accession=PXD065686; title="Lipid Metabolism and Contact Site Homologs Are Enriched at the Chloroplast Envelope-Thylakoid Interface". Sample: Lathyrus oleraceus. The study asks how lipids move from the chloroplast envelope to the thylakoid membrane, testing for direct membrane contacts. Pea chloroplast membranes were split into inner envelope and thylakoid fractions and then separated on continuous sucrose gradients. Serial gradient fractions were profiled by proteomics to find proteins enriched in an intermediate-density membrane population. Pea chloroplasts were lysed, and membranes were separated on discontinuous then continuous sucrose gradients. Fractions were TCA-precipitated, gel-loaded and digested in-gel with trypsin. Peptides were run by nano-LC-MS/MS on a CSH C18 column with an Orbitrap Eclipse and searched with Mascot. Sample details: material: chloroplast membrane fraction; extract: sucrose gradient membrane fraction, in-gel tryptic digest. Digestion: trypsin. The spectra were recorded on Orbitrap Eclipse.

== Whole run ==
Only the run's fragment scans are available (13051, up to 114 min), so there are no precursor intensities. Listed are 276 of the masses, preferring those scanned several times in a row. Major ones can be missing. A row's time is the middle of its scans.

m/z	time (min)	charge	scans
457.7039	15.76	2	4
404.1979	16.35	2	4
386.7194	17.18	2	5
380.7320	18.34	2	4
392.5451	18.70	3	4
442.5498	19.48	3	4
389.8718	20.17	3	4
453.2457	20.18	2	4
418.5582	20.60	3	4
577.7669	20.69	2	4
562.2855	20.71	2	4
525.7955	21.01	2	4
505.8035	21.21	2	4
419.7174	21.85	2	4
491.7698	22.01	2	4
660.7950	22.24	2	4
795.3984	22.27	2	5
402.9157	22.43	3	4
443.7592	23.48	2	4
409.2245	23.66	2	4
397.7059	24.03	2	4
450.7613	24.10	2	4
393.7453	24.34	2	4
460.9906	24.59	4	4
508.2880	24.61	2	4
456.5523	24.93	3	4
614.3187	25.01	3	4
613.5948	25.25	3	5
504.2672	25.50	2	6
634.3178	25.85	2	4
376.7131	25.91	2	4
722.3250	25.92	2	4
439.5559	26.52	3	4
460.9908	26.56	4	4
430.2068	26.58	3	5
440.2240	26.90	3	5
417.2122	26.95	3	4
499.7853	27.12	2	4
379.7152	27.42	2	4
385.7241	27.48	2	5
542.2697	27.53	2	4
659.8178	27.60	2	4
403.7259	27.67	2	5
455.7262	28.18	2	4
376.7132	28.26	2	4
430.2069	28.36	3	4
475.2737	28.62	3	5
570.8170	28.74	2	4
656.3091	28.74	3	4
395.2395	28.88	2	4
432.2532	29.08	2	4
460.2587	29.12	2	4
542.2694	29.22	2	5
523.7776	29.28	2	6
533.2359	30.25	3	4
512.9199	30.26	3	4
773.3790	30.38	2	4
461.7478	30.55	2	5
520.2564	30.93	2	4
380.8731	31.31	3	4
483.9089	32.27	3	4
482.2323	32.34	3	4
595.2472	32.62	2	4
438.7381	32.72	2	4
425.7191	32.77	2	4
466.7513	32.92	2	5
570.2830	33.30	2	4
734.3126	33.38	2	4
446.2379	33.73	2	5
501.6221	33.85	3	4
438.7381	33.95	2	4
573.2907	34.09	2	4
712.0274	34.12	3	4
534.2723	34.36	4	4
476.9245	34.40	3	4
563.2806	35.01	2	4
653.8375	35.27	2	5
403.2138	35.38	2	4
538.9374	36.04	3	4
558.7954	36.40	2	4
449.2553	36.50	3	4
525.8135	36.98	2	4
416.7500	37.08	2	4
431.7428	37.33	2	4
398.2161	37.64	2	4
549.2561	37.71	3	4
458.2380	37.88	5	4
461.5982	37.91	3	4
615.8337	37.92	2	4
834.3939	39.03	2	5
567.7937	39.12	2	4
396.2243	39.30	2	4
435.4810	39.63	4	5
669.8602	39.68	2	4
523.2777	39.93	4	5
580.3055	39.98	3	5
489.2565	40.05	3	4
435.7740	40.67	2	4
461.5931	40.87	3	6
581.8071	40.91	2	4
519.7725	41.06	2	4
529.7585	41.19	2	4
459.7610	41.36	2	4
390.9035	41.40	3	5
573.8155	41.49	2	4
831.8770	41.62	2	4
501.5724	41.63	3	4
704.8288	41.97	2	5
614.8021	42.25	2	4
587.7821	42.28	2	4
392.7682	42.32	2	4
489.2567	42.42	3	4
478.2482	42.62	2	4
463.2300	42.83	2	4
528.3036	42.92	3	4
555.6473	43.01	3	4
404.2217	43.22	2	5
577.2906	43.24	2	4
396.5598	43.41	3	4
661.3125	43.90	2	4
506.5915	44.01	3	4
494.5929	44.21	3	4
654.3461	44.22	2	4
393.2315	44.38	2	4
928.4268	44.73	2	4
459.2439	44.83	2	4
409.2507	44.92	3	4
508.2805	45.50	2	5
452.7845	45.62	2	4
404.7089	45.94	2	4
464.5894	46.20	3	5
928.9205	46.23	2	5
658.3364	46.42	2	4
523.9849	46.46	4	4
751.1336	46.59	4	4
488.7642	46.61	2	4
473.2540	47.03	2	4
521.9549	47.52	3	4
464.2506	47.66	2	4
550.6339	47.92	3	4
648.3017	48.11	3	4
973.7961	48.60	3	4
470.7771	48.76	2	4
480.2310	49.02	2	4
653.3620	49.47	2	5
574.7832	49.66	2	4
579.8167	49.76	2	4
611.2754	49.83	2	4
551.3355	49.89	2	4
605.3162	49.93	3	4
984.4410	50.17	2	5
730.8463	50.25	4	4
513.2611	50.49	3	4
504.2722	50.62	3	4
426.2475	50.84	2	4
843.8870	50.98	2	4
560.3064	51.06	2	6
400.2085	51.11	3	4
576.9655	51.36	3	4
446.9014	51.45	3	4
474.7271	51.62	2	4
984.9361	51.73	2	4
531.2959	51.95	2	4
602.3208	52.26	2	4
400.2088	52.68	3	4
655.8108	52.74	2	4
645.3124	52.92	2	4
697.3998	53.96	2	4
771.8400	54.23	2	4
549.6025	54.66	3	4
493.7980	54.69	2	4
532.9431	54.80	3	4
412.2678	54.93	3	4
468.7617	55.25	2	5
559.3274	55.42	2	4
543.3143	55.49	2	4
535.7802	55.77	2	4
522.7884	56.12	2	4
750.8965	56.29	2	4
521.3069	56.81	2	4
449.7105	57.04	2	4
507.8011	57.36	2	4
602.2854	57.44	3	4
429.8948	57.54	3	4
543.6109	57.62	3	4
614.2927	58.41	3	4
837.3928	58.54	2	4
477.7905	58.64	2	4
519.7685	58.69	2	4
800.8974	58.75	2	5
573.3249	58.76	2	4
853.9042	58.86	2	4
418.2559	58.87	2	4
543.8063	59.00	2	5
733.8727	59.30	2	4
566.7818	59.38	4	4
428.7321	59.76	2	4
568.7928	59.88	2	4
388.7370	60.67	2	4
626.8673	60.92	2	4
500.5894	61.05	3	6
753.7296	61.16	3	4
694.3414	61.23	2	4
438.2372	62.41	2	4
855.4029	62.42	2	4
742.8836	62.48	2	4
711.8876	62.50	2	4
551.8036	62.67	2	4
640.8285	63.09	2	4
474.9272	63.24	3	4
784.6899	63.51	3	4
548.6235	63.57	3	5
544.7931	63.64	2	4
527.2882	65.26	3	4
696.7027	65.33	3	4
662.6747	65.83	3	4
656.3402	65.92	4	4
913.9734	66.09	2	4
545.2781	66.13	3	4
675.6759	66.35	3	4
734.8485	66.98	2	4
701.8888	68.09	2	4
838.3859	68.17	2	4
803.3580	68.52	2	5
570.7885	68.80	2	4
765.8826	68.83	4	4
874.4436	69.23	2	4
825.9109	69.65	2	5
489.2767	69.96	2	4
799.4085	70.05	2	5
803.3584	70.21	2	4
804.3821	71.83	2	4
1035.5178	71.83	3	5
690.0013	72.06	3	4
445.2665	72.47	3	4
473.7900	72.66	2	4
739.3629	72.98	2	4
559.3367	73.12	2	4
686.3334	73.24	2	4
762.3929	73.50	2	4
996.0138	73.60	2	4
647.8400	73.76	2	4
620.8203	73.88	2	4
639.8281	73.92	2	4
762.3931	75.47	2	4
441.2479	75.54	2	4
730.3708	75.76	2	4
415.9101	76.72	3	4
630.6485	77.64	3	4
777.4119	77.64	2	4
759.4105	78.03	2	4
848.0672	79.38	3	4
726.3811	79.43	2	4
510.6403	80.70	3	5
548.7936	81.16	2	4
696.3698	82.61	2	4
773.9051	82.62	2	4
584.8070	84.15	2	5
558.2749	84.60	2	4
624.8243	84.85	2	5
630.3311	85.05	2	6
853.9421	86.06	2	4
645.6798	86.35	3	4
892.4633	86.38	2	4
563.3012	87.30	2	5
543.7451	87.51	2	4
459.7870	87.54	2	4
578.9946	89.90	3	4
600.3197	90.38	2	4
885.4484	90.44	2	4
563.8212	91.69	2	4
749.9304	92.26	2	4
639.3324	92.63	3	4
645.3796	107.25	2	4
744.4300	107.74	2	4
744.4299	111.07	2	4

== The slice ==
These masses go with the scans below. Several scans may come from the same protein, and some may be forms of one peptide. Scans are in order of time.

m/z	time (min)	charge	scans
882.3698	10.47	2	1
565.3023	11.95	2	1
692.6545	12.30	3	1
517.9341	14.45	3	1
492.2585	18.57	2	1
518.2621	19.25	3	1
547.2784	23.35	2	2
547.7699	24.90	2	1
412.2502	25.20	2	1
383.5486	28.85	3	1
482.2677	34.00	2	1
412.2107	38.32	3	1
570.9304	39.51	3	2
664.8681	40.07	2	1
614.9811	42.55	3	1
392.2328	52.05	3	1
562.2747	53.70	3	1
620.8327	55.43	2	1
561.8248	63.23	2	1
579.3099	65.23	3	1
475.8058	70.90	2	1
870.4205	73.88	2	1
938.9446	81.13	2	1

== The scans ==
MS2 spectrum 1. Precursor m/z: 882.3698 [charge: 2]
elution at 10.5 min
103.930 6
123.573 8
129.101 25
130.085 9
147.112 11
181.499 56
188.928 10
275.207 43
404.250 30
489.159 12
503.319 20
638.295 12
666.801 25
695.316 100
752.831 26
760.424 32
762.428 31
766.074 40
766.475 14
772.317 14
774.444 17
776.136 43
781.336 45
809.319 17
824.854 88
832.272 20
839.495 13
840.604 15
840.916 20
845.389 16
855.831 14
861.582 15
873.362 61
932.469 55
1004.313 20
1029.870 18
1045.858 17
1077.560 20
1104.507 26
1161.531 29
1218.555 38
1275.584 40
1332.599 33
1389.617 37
Fragment annotation: 695.316 (y15++); 824.854 (y18++); 873.362 (precursor-H2O++); 932.469 (y8); 781.336 (y17++); 275.207 (y2); 1275.584 (y13); 1218.555 (y12); 1389.617 (y15); 1332.599 (y14); 760.424 (y6); 404.250 (y3); 1161.531 (y11); 752.831 (y16++); 1104.507 (y10); 129.101 (y1-H2O); 666.801 (y14++); 832.272 (b11); 1004.313 (b13); 503.319 (y4); 809.319 (b18++); 489.159 (b6); 638.295 (y13++); 147.112 (y1); 130.085 (y1-NH3)
Proposed sequence: DSGDGGGGGGDGDQEVEKK
Chance of being right: 0.99

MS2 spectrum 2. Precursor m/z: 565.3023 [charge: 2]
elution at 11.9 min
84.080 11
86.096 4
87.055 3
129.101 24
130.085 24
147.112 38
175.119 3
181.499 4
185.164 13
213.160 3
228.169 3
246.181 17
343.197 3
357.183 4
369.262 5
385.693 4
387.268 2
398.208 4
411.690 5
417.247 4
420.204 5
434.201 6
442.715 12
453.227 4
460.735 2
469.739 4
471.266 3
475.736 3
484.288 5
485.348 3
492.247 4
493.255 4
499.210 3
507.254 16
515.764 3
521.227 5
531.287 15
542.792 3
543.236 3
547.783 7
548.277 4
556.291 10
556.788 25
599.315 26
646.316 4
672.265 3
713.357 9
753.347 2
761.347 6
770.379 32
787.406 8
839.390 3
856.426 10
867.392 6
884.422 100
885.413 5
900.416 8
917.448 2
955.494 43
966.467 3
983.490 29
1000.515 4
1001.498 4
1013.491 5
Fragment annotation: 884.422 (b8); 955.494 (a9); 147.112 (y1); 770.379 (b7); 983.490 (b9); 599.315 (b5); 556.788 (precursor-NH3++); 129.101 (y1-H2O); 130.085 (y1-NH3); 246.181 (y2); 507.254 (y9-NH3++); 531.287 (y5); 185.164 (a2); 442.715 (b8++); 84.080 (imm. K-NH3); 556.291 (precursor-H2O++); 856.426 (a8); 713.357 (b6); 900.416 (y8-NH3); 867.392 (b8-NH3); 434.201 (b8-NH3++); 761.347 (y7); 484.288 (b4); 369.262 (b3); 492.247 (b9++); 417.247 (y4); 86.096 (imm. L/I); 357.183 (b6++); 646.316 (y6); 385.693 (b7++); 87.055 (imm. N); 515.764 (y9++); 228.169 (y2-H2O); 343.197 (y3-NH3); 213.160 (b2); 966.467 (b9-NH3); 917.448 (y8); 753.347 (b7-NH3)
Proposed sequence: VIRDDNGNVK
Chance of being right: 0.99

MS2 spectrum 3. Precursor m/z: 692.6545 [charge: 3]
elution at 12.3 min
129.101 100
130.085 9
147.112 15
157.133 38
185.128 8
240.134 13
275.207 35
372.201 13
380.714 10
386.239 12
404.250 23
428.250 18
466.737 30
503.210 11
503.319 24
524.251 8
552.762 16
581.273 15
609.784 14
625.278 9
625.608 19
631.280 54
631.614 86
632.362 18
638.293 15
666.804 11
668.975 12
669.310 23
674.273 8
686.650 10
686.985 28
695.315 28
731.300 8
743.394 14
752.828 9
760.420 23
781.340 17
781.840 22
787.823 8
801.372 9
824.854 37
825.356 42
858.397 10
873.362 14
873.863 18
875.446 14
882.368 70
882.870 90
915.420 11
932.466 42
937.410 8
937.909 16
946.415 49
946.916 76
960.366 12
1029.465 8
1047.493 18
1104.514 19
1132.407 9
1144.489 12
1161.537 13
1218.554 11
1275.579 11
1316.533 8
Against scan 1, the neutral mass is about 312.22 Da heavier. The peaks in common include scan 1's y12, y13, y13++, y14++, y15++, y16++, y17++ and y18++. Shifted by that mass: that scan's b6 to 801.372 (b9 here), b11 to 1144.489 (b14 here), b13 to 1316.533 (b16 here).
Fragment annotation: 129.101 (y1-H2O); 882.870 (y19++ M+1); 631.614 (y20+++ M+1); 946.916 (y20++ M+1); 882.368 (y19++); 631.280 (y20+++); 946.415 (y20++); 932.466 (y8); 825.356 (y18++ M+1); 157.133 (a2); 824.854 (y18++); 275.207 (y2); 466.737 (y8++); 686.985 (precursor-NH3+++); 695.315 (y15++); 503.319 (y4); 669.310 (y21+++ M+1); 404.250 (y3); 760.420 (y6); 781.840 (y17++ M+1); 1104.514 (y10); 873.863 (y19-NH3++); 632.362 (y5); 428.250 (b4); 1047.493 (y9); 781.340 (y17++); 552.762 (y10++); 937.909 (y20-NH3++); 638.293 (y13++); 147.112 (y1); 581.273 (y11++); 743.394 (y6-NH3); 873.362 (y19-H2O++); 609.784 (y12++); 875.446 (y7); 372.201 (y6-NH3++); 1161.537 (y11); 386.239 (y3-H2O); 668.975 (y21+++); 1144.489 (b14); 1218.554 (y12); 915.420 (b11); 1275.579 (y13); 666.804 (y14++); 686.650 (precursor-H2O+++); 380.714 (y6++); 858.397 (b10); 130.085 (y1-NH3); 801.372 (b9); 752.828 (y16++); 1316.533 (b16); 937.410 (y20-H2O++); 524.251 (y9++); 185.128 (b2); 1029.465 (b13)
Proposed sequence: ALKDSGDGGGGGGDGDQEVEKK
Chance of being right: 0.99

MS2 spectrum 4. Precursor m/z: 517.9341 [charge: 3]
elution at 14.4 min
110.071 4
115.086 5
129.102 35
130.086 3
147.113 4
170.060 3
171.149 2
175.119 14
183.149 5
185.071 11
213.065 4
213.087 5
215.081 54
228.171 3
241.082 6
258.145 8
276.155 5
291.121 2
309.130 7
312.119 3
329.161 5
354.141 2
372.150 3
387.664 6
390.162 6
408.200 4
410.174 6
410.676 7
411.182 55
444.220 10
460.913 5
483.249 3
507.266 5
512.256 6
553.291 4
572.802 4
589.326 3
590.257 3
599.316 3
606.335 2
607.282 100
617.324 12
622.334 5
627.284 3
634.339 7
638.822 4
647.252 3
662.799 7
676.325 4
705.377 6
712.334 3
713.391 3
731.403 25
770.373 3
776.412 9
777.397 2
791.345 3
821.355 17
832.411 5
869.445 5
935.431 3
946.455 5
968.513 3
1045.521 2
Fragment annotation: 129.102 (y1-H2O); 258.145 (y2-H2O); 309.130 (b3); 512.256 (precursor-NH3+++); 276.155 (y2); 460.913 (y12+++); 946.455 (y8); 832.411 (y7); 622.334 (y11++); 507.266 (b5); 110.071 (imm. H); 676.325 (y5); 572.802 (y10++); 408.200 (b4); 638.822 (b12++); 147.113 (y1); 130.086 (y1-NH3); 777.397 (b8); 1045.521 (y9); 606.335 (b6); 291.121 (b3-H2O)
Proposed sequence: NGHVVVNGVERDEK
Chance of being right: 0.90

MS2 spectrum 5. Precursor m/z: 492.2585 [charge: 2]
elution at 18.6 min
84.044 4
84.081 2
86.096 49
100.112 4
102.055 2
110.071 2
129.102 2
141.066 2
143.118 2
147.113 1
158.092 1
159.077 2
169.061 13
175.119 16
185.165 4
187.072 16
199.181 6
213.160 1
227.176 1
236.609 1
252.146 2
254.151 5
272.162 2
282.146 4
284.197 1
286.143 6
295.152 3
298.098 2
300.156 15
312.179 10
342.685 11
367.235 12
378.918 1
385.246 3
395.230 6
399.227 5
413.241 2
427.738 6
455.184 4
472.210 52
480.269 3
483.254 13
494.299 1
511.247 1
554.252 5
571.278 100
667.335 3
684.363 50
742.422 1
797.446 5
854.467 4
Fragment annotation: 571.278 (y4); 472.210 (y3); 684.363 (y5); 86.096 (imm. L/I); 187.072 (b2); 175.119 (y1); 300.156 (b3); 483.254 (precursor-H2O++); 169.061 (b2-H2O); 342.685 (y5++); 312.179 (y2); 286.143 (y4++); 199.181 (internal-LI-CO); 427.738 (y7++); 395.230 (b4-H2O); 797.446 (y6); 399.227 (y6++); 554.252 (y4-NH3); 282.146 (b3-H2O); 84.044 (imm. E-H2O); 185.165 (internal-IV-CO); 854.467 (y7); 455.184 (y3-NH3); 295.152 (y2-NH3); 385.246 (a4); 667.335 (y5-NH3); 110.071 (imm. H); 298.098 (internal-C[Carbamidomethyl]H); 272.162 (a3); 102.055 (a1); 159.077 (a2); 413.241 (b4); 227.176 (internal-LI); 284.197 (internal-GLI); 213.160 (internal-IV); 158.092 (y1-NH3); 494.299 (b5-H2O)
Proposed sequence: EGLIVC[Carbamidomethyl]HR
Chance of being right: 0.99

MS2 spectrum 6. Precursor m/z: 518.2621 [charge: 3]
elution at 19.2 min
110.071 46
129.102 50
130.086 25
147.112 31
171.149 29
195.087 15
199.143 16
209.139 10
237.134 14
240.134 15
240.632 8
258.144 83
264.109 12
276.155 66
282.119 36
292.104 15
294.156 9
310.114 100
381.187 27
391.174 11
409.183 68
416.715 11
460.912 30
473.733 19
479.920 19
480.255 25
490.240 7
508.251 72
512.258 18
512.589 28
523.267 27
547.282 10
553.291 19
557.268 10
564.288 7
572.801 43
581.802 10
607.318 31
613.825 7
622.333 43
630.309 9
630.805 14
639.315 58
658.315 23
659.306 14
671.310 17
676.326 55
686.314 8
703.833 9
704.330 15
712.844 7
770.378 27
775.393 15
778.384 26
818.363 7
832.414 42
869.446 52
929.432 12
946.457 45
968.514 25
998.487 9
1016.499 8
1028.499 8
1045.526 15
Against scan 4, this peptide measures about 0.98 Da heavier. The peaks in common include that scan's y2, y5, y7, y8, y9, y10++, y11++ and y12+++. Shifted by that mass: that scan's b3 to 310.114, b4 to 409.183, b5 to 508.251, b6 to 607.318, b8 to 778.384.
Fragment annotation: 310.114 (b3); 258.144 (y2-H2O); 508.251 (b5); 409.183 (b4); 276.155 (y2); 639.315 (b12++); 676.326 (y5); 129.102 (y1-H2O); 110.071 (imm. H); 946.457 (y8); 572.801 (y10++); 622.333 (y11++); 832.414 (y7); 282.119 (a3); 607.318 (b6); 147.112 (y1); 460.912 (y12+++); 171.149 (internal-VV-CO); 512.589 (precursor-NH3+++); 523.267 (y9++); 381.187 (a4); 778.384 (b8); 480.255 (a5); 130.086 (y1-NH3); 658.315 (y5-H2O); 479.920 (y13+++); 473.733 (y8++); 512.258 (precursor-H2O+++); 199.143 (internal-VV); 775.393 (y6); 704.330 (b7-NH3); 1045.526 (y9); 195.087 (internal-GH); 292.104 (b3-H2O); 630.805 (b12-NH3++); 237.134 (internal-HV); 929.432 (y8-NH3); 416.715 (y7++); 391.174 (b4-H2O); 581.802 (b11++); 547.282 (y4); 209.139 (internal-HV-CO); 703.833 (b13++); 294.156 (internal-GHV); 630.309 (b12-H2O++); 1028.499 (y9-NH3); 564.288 (y10-NH3++); 613.825 (y11-NH3++); 490.240 (b5-H2O)
Proposed sequence: N[Deamidated]GHVVVNGVERDEK
Chance of being right: 0.95

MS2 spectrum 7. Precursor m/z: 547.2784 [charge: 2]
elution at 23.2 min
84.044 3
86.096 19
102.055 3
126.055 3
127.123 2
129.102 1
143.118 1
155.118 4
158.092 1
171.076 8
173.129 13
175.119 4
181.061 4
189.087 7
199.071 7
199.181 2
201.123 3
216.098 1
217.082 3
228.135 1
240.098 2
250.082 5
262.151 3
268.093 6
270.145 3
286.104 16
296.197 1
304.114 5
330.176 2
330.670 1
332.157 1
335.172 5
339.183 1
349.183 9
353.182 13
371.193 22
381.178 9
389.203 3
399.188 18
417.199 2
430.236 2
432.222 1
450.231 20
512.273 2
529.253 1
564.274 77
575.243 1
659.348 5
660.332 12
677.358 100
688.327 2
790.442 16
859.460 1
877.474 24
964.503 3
Fragment annotation: 677.358 (y6); 564.274 (y5); 877.474 (y8); 450.231 (y4); 86.096 (imm. L/I); 399.188 (b4-H2O); 790.442 (y7); 286.104 (b3-H2O); 173.129 (internal-SI-CO); 660.332 (y6-NH3); 349.183 (y3); 199.071 (b2-H2O); 189.087 (a2); 304.114 (b3); 659.348 (y6-H2O); 175.119 (y1); 217.082 (b2); 262.151 (y2); 964.503 (y9); 389.203 (a4); 102.055 (a1); 201.123 (internal-SI); 84.044 (imm. E-H2O); 512.273 (b5-H2O); 417.199 (b4); 430.236 (y8-H2O++); 330.176 (y6-H2O++); 228.135 (internal-LN); 339.183 (y6++); 332.157 (y3-NH3); 216.098 (internal-NT); 432.222 (y4-H2O); 330.670 (y6-NH3++); 859.460 (y8-H2O); 158.092 (y1-NH3)
Proposed sequence: ESSILNTSSR
Chance of being right: 0.99

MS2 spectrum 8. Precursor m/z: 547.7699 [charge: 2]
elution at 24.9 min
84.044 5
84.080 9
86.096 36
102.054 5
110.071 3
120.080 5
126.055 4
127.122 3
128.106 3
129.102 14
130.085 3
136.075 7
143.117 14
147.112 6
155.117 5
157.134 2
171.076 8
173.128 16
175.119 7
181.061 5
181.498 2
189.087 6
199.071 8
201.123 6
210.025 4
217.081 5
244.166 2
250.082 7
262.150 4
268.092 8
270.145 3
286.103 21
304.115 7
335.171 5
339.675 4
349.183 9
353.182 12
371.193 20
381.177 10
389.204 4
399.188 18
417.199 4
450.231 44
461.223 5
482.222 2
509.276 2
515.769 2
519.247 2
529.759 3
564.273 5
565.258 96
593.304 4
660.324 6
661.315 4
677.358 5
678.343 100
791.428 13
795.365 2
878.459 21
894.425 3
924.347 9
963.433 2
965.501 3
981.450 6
Compared with scan 7, the neutral mass is about 0.98 Da heavier. The peaks in common include scan 7's b2, b3, b4, y1, y2, y3 and y4. Shifted by that mass, divided by the ion's charge: scan 7's y5 to 565.258, y6 to 678.343, y6++ to 339.675, y7 to 791.428, y8 to 878.459.
Fragment annotation: 678.343 (y6); 565.258 (y5); 450.231 (y4); 86.096 (imm. L/I); 286.103 (b3-H2O); 878.459 (y8); 399.188 (b4-H2O); 173.128 (internal-SI-CO); 791.428 (y7); 349.183 (y3); 199.071 (b2-H2O); 175.119 (y1); 304.115 (b3); 201.123 (internal-SI); 189.087 (a2); 102.054 (a1); 84.044 (imm. E-H2O); 217.081 (b2); 339.675 (y6++); 661.315 (y6-NH3); 262.150 (y2); 389.204 (a4); 417.199 (b4); 965.501 (y9)
Proposed sequence: ESSILN[Deamidated]TSSR
Chance of being right: 0.99

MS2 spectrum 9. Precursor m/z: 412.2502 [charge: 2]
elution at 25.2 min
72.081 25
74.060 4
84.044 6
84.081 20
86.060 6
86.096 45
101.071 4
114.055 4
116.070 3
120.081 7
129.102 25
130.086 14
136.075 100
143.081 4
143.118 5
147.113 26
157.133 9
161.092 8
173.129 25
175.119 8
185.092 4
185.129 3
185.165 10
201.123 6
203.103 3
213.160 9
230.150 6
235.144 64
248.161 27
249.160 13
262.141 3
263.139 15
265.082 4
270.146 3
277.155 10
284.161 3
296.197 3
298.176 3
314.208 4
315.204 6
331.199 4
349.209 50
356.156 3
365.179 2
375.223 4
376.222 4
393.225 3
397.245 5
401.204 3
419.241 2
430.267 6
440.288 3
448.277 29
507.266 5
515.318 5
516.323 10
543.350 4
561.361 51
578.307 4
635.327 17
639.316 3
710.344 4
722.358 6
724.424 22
Fragment annotation: 136.075 (imm. Y); 235.144 (a2); 561.361 (y5); 349.209 (y3); 86.096 (imm. L/I); 448.277 (y4); 248.161 (y2); 147.113 (y1); 129.102 (y1-H2O); 72.081 (imm. V); 173.129 (internal-VT-CO); 724.424 (y6); 84.081 (imm. K-NH3); 263.139 (b2); 130.086 (y1-NH3); 249.160 (internal-YI-CO); 185.165 (internal-IV-CO); 277.155 (internal-YI); 213.160 (internal-IV); 230.150 (y2-H2O); 430.267 (y4-H2O); 201.123 (internal-VT); 185.092 (internal-TT-H2O); 331.199 (y3-H2O); 74.060 (imm. T); 376.222 (b3); 314.208 (internal-IVT); 543.350 (y5-H2O); 203.103 (internal-TT); 296.197 (internal-IVT-H2O)
Proposed sequence: VYIVTTK
Chance of being right: 0.99

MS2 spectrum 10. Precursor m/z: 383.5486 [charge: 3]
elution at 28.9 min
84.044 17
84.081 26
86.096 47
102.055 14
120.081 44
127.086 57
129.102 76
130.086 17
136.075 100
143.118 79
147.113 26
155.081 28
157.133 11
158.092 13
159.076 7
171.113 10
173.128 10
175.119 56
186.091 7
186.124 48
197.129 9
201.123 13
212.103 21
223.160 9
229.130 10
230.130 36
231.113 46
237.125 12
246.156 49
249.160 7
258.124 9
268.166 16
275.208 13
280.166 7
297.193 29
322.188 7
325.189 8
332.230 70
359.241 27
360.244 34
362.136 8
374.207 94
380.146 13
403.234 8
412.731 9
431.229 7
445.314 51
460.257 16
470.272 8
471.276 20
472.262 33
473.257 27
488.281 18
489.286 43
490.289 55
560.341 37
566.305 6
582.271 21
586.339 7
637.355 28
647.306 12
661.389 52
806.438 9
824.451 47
Fragment annotation: 136.075 (imm. Y); 129.102 (y1-H2O); 332.230 (y3); 127.086 (a2); 661.389 (y6); 445.314 (y4); 86.096 (imm. L/I); 824.451 (y7); 560.341 (y5); 297.193 (a4); 155.081 (b2); 84.081 (imm. K-NH3); 147.113 (y1); 212.103 (b3); 130.086 (y1-NH3); 268.166 (internal-PGL); 380.146 (internal-YTD); 275.208 (y2); 647.306 (internal-PGLYTD); 223.160 (y4++); 412.731 (y7++); 806.438 (y7-H2O); 325.189 (b4); 362.136 (internal-YTD-H2O); 431.229 (internal-PGLY)
Proposed sequence: GPGLYTDIGKK
Chance of being right: 0.99

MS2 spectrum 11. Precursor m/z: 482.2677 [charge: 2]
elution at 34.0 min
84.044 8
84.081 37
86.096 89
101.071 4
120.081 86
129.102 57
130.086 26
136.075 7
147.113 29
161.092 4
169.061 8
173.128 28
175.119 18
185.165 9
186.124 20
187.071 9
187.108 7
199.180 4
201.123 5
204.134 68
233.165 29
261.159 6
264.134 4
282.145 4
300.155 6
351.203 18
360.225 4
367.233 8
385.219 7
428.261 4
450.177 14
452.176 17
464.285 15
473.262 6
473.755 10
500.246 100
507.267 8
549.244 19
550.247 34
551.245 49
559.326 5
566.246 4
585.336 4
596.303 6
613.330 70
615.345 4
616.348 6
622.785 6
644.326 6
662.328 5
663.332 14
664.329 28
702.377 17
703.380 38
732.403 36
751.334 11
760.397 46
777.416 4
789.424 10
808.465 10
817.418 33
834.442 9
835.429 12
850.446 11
Fragment annotation: 500.246 (b4); 86.096 (imm. L/I); 120.081 (imm. F); 613.330 (b5); 204.134 (y2); 129.102 (y1-H2O); 760.397 (b6); 84.081 (imm. K-NH3); 732.403 (a6); 817.418 (b7); 147.113 (y1); 233.165 (internal-LF-CO); 130.086 (y1-NH3); 186.124 (y2-H2O); 351.203 (y3); 464.285 (y4); 789.424 (a7); 473.755 (precursor-NH3++); 84.044 (imm. E-H2O); 187.108 (y2-NH3); 385.219 (b3); 473.262 (precursor-H2O++); 261.159 (internal-LF); 596.303 (b5-NH3); 585.336 (a5)
Proposed sequence: RVEDLFGK
Chance of being right: 0.99
Looks chimeric with: EGLIVC[Carbamidomethyl]DR (2+, m/z 481.24): 175.119 (y1); 187.071 (b2); 300.155 (b3); 450.177 (y3); 549.244 (y4); 662.328 (y5)

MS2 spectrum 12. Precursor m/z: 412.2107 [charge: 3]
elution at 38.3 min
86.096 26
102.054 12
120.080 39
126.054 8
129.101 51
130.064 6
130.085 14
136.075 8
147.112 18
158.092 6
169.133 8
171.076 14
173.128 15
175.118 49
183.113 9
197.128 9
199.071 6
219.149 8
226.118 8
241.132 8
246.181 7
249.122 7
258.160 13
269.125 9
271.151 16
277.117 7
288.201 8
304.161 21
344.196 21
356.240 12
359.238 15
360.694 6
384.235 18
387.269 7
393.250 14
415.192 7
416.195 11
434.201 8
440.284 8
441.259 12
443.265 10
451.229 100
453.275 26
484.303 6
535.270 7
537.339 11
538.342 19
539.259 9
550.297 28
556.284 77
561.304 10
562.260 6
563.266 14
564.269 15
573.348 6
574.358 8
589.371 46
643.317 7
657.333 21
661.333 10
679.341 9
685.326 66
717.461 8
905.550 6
Fragment annotation: 451.229 (y3); 556.284 (b5); 685.326 (b6); 175.118 (y1); 120.080 (imm. F); 550.297 (y4); 86.096 (imm. L/I); 304.161 (y2); 657.333 (a6); 384.235 (b3); 271.151 (b2); 356.240 (a3); 441.259 (b4); 102.054 (imm. E); 661.333 (y5-H2O); 539.259 (b5-NH3); 679.341 (y5); 226.118 (y3++); 434.201 (y3-NH3); 277.117 (internal-FE); 249.122 (internal-FE-CO); 158.092 (y1-NH3)
Proposed sequence: RNLGDEVFER
Chance of being right: 0.99

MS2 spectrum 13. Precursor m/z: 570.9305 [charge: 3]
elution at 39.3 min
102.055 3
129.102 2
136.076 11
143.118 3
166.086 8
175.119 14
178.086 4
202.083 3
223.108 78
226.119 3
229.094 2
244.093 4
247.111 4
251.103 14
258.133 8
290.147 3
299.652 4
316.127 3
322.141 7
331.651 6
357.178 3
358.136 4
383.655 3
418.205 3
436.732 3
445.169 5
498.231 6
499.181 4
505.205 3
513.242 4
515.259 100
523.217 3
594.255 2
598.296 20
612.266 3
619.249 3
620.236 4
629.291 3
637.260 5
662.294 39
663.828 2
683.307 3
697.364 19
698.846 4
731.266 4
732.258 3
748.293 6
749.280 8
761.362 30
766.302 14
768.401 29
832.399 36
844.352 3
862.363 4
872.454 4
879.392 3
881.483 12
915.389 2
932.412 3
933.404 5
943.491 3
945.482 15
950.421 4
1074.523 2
Fragment annotation: 515.259 (y4); 223.108 (a2); 662.294 (y5); 832.399 (y7); 761.362 (y6); 768.401 (y7-CH4SO); 598.296 (y5-CH4SO); 697.364 (y6-CH4SO); 945.482 (y8); 251.103 (b2); 766.302 (b7); 175.119 (y1); 881.483 (y8-CH4SO); 136.076 (imm. Y); 749.280 (b7-NH3); 258.133 (y4++); 322.141 (b3); 498.231 (y4-NH3); 748.293 (b7-H2O); 331.651 (y5++); 637.260 (b6); 933.404 (b9-NH3); 445.169 (internal-SNNE); 244.093 (internal-NE); 247.111 (internal-VM[Oxidation]); 299.652 (y5-CH4SO++); 950.421 (b9); 620.236 (b6-NH3); 358.136 (internal-NNE); 862.363 (b8-NH3); 879.392 (b8); 290.147 (y2); 226.119 (internal-PQ); 523.217 (b5); 932.412 (b9-H2O); 418.205 (y3); 102.055 (imm. E); 202.083 (internal-SN); 316.127 (internal-SNN); 619.249 (b6-H2O); 505.205 (b5-H2O); 357.178 (internal-NEL); 229.094 (internal-NN); 1074.523 (y9)
Proposed sequence: SYASNNELAVM[Oxidation]PQDR
Chance of being right: 0.99

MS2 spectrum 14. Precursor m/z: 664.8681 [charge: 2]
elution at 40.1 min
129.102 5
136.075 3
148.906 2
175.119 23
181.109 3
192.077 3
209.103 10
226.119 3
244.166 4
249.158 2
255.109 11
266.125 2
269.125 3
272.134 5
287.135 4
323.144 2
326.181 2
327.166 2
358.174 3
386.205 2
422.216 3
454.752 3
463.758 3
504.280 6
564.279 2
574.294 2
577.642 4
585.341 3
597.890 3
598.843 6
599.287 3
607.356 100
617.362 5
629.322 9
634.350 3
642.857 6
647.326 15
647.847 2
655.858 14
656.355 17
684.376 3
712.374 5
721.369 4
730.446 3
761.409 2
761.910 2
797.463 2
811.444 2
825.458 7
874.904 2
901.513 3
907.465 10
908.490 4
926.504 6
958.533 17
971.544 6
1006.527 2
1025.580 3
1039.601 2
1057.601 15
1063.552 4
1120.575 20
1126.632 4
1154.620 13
Fragment annotation: 607.356 (y11++); 175.119 (y1); 656.355 (precursor-NH3++); 958.533 (y9); 1057.601 (y10); 655.858 (precursor-H2O++); 1154.620 (b11); 255.109 (b2-NH3); 825.458 (b8); 598.843 (y11-NH3++); 504.280 (y4); 926.504 (b9); 712.374 (b7); 272.134 (b2); 617.362 (y5); 287.135 (y2-NH3); 908.490 (b9-H2O); 463.758 (b9++); 1025.580 (b10); 901.513 (y8); 599.287 (b6); 684.376 (a7); 454.752 (b9-H2O++); 730.446 (y6); 386.205 (y3-NH3); 797.463 (a8); 1039.601 (y10-H2O)
Proposed sequence: DRVGGNIITVER
Chance of being right: 0.99

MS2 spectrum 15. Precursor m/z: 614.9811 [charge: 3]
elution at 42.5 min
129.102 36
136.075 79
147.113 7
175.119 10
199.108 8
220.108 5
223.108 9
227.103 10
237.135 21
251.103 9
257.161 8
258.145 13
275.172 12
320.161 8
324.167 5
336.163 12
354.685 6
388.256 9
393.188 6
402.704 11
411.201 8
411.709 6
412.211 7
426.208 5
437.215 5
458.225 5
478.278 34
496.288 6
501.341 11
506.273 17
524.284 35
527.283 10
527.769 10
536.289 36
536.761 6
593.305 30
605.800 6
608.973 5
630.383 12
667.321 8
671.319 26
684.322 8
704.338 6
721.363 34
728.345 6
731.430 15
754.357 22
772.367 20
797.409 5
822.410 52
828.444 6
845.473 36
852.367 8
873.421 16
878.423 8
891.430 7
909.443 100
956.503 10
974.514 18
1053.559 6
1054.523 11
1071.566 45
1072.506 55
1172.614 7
Fragment annotation: 1071.566 (y9); 536.289 (y9++); 845.473 (y7); 129.102 (y1-H2O); 524.284 (b5); 671.319 (b6); 754.357 (b7-H2O); 237.135 (b2); 772.367 (b7); 974.514 (y8); 506.273 (b5-H2O); 731.430 (y6); 258.145 (y2-NH3); 630.383 (y5); 275.172 (y2); 336.163 (b6++); 501.341 (y4); 227.103 (internal-PE); 956.503 (y8-H2O); 527.283 (y9-H2O++); 388.256 (y3); 199.108 (internal-TP); 411.201 (b4); 257.161 (y2-H2O); 684.322 (internal-PENTEL); 1172.614 (y10); 147.113 (y1); 828.444 (y7-NH3); 728.345 (b13++); 1053.559 (y9-H2O); 393.188 (b4-H2O); 496.288 (a5); 458.225 (internal-NTEL); 608.973 (precursor-H2O+++); 426.208 (b8-H2O++); 324.167 (b3)
Proposed sequence: VHSSIM[Oxidation]TPENTELIQK
Chance of being right: 0.99
Looks chimeric with: GVYSTQDGFVR (2+, m/z 614.80): 175.119 (y1); 320.161 (b3); 478.278 (y4); 593.305 (y5); 721.363 (y6); 822.410 (y7); 909.443 (y8); 1072.506 (y9)

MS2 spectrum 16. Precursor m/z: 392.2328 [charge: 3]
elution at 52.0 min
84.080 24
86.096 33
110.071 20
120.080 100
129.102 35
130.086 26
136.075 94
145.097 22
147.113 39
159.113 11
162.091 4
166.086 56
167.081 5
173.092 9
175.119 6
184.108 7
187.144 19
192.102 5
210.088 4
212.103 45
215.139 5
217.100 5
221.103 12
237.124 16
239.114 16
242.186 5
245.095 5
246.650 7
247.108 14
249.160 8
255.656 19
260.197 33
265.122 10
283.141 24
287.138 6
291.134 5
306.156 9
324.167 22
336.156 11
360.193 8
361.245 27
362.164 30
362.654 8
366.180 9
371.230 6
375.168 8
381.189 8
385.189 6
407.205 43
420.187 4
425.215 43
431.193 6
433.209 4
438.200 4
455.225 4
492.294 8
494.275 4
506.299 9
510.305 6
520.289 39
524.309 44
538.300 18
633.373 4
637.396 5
Fragment annotation: 136.075 (imm. Y); 524.309 (y4); 407.205 (b4-H2O); 425.215 (b4); 147.113 (y1); 520.289 (b5-H2O); 129.102 (y1-H2O); 86.096 (imm. L/I); 260.197 (y2); 361.245 (y3); 130.086 (y1-NH3); 84.080 (imm. K-NH3); 324.167 (b3); 110.071 (imm. H); 187.144 (internal-TL-CO); 538.300 (b5); 239.114 (internal-HT); 221.103 (internal-HT-H2O); 159.113 (a2); 506.299 (y4-H2O); 306.156 (b3-H2O); 510.305 (a5); 215.139 (internal-TL); 637.396 (y5); 242.186 (y2-H2O); 633.373 (b6-H2O)
Proposed sequence: SVHTLIYTLK
Chance of being right: 0.99

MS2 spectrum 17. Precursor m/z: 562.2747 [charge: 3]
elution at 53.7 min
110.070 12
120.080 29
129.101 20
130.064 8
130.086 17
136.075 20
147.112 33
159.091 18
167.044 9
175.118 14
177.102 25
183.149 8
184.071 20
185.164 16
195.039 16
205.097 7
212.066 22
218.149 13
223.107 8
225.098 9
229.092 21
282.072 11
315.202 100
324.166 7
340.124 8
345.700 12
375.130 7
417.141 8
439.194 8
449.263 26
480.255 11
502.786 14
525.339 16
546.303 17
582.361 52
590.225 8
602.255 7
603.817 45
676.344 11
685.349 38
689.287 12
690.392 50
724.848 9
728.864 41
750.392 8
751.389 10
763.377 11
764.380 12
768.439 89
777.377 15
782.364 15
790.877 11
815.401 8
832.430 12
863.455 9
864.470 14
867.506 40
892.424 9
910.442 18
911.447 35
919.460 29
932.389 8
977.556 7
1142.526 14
Fragment annotation: 315.202 (y3); 768.439 (y7); 582.361 (y6); 603.817 (y11++); 728.864 (y13++); 867.506 (y8); 685.349 (y12++); 147.112 (y1); 212.066 (b2-NH3); 229.092 (b2); 129.101 (y1-H2O); 136.075 (imm. Y); 159.091 (imm. W); 546.303 (y10++); 130.086 (y1-NH3); 525.339 (y5); 777.377 (y14-NH3++); 502.786 (y9++); 218.149 (y2); 110.070 (imm. H); 676.344 (y12-H2O++); 225.098 (internal-SH); 340.124 (internal-DSH); 439.194 (internal-DSHV); 324.166 (internal-SHV)
Proposed sequence: NNSYDSHVWGPLPAK
Chance of being right: 0.99

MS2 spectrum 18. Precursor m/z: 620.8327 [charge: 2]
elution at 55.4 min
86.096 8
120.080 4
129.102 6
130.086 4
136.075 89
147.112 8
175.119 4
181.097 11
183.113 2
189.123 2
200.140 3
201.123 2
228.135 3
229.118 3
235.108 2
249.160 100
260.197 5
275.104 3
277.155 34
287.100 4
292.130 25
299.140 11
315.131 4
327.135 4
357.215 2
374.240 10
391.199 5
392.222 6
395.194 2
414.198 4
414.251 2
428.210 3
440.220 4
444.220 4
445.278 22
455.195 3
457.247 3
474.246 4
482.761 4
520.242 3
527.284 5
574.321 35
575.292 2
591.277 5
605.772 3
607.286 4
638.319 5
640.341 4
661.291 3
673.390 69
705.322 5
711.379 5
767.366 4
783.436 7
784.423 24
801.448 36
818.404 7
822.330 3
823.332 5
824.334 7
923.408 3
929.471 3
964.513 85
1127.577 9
Fragment annotation: 249.160 (a2); 136.075 (imm. Y); 964.513 (y8); 673.390 (y6); 801.448 (y7); 574.321 (y5); 277.155 (b2); 292.130 (internal-YQ); 784.423 (y7-NH3); 445.278 (y4); 299.140 (internal-YY-CO); 374.240 (y3); 1127.577 (y9); 147.112 (y1); 86.096 (imm. L/I); 783.436 (y7-H2O); 129.102 (y1-H2O); 392.222 (y7-H2O++); 391.199 (internal-YQV); 260.197 (y2); 130.086 (y1-NH3); 440.220 (b3); 474.246 (y8-NH3++); 482.761 (y8++); 315.131 (internal-EAN); 414.198 (internal-VEAN); 327.135 (internal-YY); 200.140 (internal-QV-CO); 455.195 (internal-YYQ); 228.135 (internal-QV); 520.242 (internal-YQVE); 229.118 (internal-VE); 357.215 (y3-NH3); 201.123 (internal-VE-CO)
Proposed sequence: LYYQVEANIK
Chance of being right: 0.99

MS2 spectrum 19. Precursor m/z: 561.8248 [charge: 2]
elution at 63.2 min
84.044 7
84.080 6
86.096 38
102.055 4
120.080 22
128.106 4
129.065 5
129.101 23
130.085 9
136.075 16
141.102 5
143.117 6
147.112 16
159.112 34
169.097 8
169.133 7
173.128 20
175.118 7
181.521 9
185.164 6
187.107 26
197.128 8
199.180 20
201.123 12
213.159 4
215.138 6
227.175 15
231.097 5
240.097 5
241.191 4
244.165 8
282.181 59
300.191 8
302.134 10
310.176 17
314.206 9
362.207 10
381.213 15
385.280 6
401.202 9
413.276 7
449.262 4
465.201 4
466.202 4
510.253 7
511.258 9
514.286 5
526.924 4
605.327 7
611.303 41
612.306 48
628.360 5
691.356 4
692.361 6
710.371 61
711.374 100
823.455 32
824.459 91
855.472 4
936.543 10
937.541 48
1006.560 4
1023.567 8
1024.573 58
Fragment annotation: 710.371 (y6); 282.181 (b3-H2O); 611.303 (y5); 86.096 (imm. L/I); 159.112 (a2); 823.455 (y7); 187.107 (b2); 129.101 (y1-H2O); 310.176 (y2); 147.112 (y1); 136.075 (imm. Y); 381.213 (y3); 302.134 (internal-TEA); 936.543 (y8); 314.206 (internal-SLL); 130.085 (y1-NH3); 401.202 (internal-VTEA); 169.097 (b2-H2O); 1023.567 (y9); 300.191 (b3); 510.253 (y4); 413.276 (b4); 84.044 (imm. E-H2O); 84.080 (imm. K-NH3); 385.280 (a4); 692.361 (y6-H2O); 102.055 (imm. E); 465.201 (internal-TEAY)
Proposed sequence: VSLLVTEAYK
Chance of being right: 0.99

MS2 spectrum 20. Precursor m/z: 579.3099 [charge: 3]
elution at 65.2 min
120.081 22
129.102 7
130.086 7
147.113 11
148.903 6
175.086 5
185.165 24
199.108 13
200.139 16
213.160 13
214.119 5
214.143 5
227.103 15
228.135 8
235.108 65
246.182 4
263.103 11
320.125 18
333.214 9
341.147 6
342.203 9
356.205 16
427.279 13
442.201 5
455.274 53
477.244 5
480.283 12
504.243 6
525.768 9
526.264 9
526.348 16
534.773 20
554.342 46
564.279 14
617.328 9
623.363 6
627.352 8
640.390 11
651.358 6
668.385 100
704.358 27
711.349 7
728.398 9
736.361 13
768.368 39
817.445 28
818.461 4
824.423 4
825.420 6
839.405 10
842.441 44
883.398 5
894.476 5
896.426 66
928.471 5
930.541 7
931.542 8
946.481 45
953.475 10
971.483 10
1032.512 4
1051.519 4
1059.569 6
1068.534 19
Fragment annotation: 668.385 (b6); 235.108 (internal-FS); 455.274 (b4); 554.342 (b5); 842.441 (y7); 120.081 (imm. F); 534.773 (y9++); 1068.534 (y9); 356.205 (b3); 526.348 (a5); 227.103 (internal-PE); 427.279 (a4); 199.108 (internal-PE-CO); 480.283 (y4); 147.113 (y1); 640.390 (a6); 971.483 (y8); 953.475 (y8-H2O); 526.264 (y9-NH3++); 525.768 (y9-H2O++); 728.398 (y6); 333.214 (y3); 627.352 (y5); 129.102 (y1-H2O); 130.086 (y1-NH3); 825.420 (y7-NH3); 341.147 (internal-NPE); 651.358 (b6-NH3); 214.119 (internal-VN); 477.244 (y8-H2O++); 894.476 (b8); 1051.519 (y9-NH3); 246.182 (y2); 824.423 (y7-H2O)
Proposed sequence: RQAVVNPENTFFSVK
Chance of being right: 0.99

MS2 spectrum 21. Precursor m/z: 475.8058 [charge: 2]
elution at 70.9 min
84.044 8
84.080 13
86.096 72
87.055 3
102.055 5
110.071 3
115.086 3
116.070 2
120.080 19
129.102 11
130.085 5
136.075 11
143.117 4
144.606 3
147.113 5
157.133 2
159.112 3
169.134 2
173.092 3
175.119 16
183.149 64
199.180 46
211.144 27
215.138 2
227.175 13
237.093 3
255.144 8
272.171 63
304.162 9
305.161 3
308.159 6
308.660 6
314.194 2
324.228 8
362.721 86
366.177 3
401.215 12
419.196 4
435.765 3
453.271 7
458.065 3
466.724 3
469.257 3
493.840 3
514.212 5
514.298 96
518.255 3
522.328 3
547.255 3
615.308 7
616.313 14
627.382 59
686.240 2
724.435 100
Fragment annotation: 724.435 (y6); 514.298 (y4); 362.721 (y6++); 86.096 (imm. L/I); 183.149 (internal-LP-CO); 272.171 (y2); 627.382 (y5); 199.180 (a2); 211.144 (internal-LP); 175.119 (y1); 227.175 (b2); 401.215 (y3); 324.228 (b3); 84.044 (imm. E-H2O); 255.144 (y2-NH3); 453.271 (internal-PLIE); 102.055 (imm. E); 314.194 (y5++)
Proposed sequence: LLPLIEPR
Chance of being right: 0.99

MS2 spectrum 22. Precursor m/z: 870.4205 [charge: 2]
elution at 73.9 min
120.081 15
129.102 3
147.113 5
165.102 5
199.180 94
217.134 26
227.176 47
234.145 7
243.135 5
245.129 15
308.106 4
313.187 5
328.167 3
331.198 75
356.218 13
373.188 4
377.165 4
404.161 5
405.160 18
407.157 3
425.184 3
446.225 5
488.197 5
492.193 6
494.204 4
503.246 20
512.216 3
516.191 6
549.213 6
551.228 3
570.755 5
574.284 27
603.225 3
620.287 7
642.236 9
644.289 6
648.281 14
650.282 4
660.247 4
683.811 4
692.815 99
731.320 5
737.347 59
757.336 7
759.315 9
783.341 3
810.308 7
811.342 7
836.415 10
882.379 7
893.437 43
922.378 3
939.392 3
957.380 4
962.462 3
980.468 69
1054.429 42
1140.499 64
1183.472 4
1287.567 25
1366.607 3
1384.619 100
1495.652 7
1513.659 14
Fragment annotation: 1384.619 (y13); 692.815 (y13++); 199.180 (a2); 331.198 (y3); 980.468 (y10); 1140.499 (y11); 737.347 (y7); 227.176 (b2); 893.437 (y9); 574.284 (y6); 217.134 (internal-PF-CO); 1287.567 (y12); 503.246 (y5); 405.160 (internal-PFC[Carbamidomethyl]); 120.081 (imm. F); 245.129 (internal-PF); 648.281 (internal-PFC[Carbamidomethyl]SGV); 1513.659 (y14); 356.218 (b3); 836.415 (y8); 1495.652 (y14-H2O); 757.336 (y14++); 234.145 (y2); 492.193 (internal-PFC[Carbamidomethyl]S); 549.213 (internal-PFC[Carbamidomethyl]SG); 644.289 (y12++); 147.113 (y1); 313.187 (y3-H2O); 446.225 (y4); 570.755 (y11++); 404.161 (internal-C[Carbamidomethyl]SGV); 243.135 (internal-IE); 683.811 (y13-H2O++); 308.106 (internal-FC[Carbamidomethyl]); 962.462 (y10-H2O); 1366.607 (y13-H2O); 129.102 (y1-H2O); 407.157 (internal-YAGD)
Proposed sequence: LIEPFC[Carbamidomethyl]SGVYAGDPSK
Chance of being right: 0.99

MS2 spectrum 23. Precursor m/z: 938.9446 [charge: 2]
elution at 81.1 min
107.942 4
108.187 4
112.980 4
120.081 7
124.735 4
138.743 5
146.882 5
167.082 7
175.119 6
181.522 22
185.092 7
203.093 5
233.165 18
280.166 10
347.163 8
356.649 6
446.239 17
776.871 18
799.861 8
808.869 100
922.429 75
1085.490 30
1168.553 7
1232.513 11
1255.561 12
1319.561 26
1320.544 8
Fragment annotation: 808.869 (y14++); 922.429 (y8); 1085.490 (y9); 1319.561 (y11); 233.165 (a2); 776.871 (y14-CH4SO++); 446.239 (y4); 1255.561 (y11-CH4SO); 799.861 (y14-H2O++); 120.081 (imm. F); 167.082 (internal-PS-H2O); 185.092 (internal-PS); 175.119 (y1)
Proposed sequence: FIPSLSM[Oxidation]YPTYDVGDR
Chance of being right: 0.99

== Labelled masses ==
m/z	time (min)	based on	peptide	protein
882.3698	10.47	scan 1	DSGDGGGGGGDGDQEVEKK	signal peptidase I (A0A9D4ZUE7)
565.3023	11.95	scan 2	VIRDDNGNVK	HSP70
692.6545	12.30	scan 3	ALKDSGDGGGGGGDGDQEVEKK	signal peptidase I (A0A9D4ZUE7)
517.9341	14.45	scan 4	NGHVVVNGVERDEK	signal peptidase I (A0A9D4ZUE7)
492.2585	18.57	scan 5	EGLIVC[Carbamidomethyl]HR	Protein TRIGALACTOSYLDIACYLGLYCEROL 2 (A0A9D5B2Y1)
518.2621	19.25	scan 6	N[Deamidated]GHVVVNGVERDEK	signal peptidase I (A0A9D4ZUE7)
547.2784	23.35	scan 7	ESSILNTSSR	PsbP domain-containing protein 1 (A0A9D5AUA0)
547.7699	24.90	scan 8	ESSILN[Deamidated]TSSR	PsbP domain-containing protein 1 (A0A9D5AUA0)
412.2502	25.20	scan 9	VYIVTTK	Uncharacterized protein (A0A9D4XYY3)
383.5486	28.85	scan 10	GPGLYTDIGKK	POR1
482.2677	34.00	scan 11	RVEDLFGK	transaldolase (A0A9D5AMD5)
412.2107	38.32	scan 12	RNLGDEVFER	Protoporphyrinogen oxidase (A0A9D5A5Z7)
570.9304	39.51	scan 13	SYASNNELAVM[Oxidation]PQDR	PsbP domain-containing protein 1 (A0A9D5AUA0)
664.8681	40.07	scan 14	DRVGGNIITVER	Protoporphyrinogen oxidase (A0A9D5A5Z7)
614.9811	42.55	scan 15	VHSSIM[Oxidation]TPENTELIQK	Protein TRIGALACTOSYLDIACYLGLYCEROL 2 (A0A9D5B2Y1)
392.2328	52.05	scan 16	SVHTLIYTLK	Protein TRIGALACTOSYLDIACYLGLYCEROL 2 (A0A9D5B2Y1)
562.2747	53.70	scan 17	NNSYDSHVWGPLPAK	signal peptidase I (A0A9D4ZUE7)
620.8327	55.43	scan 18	LYYQVEANIK	PsbP domain-containing protein 1 (A0A9D5AUA0)
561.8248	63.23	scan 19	VSLLVTEAYK	Nucleoid-associated protein (A0A9D4X9R7)
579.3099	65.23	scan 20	RQAVVNPENTFFSVK	HSP70
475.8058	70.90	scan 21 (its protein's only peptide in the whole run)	LLPLIEPR	Uncharacterized protein (A0A9D5A2V5) (rests on one peptide)
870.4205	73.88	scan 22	LIEPFC[Carbamidomethyl]SGVYAGDPSK	Protoporphyrinogen oxidase (A0A9D5A5Z7)
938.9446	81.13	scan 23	FIPSLSM[Oxidation]YPTYDVGDR	signal peptidase I (A0A9D4ZUE7)

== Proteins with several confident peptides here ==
- Scans 1, 3, 4, 6, 17 and 23: 5 peptides of signal peptidase I (KIW84_070406, A0A9D4ZUE7). These scans cover residues 83-104, 144-159, 213-226 and 254-268 of its 310 residues.
- Scans 2 and 20: 2 peptides of Stromal 70 kDa heat shock-related protein, chloroplastic (HSP70, Q02028). These scans cover residues 122-136 and 157-166 of its 706 residues.
- Scans 5, 15 and 16: 3 peptides of Protein TRIGALACTOSYLDIACYLGLYCEROL 2 (KIW84_020685, A0A9D5B2Y1). These scans cover residues 223-230 and 324-349 of its 387 residues.
- Scans 7, 8, 13 and 18: 3 peptides of PsbP domain-containing protein 1 (KIW84_030677, A0A9D5AUA0). These scans cover residues 156-165 and 172-196 of its 250 residues.
- Scans 12, 14 and 22: 3 peptides of Protoporphyrinogen oxidase (KIW84_064321, A0A9D5A5Z7). These scans cover residues 101-112 and 208-233 of its 550 residues.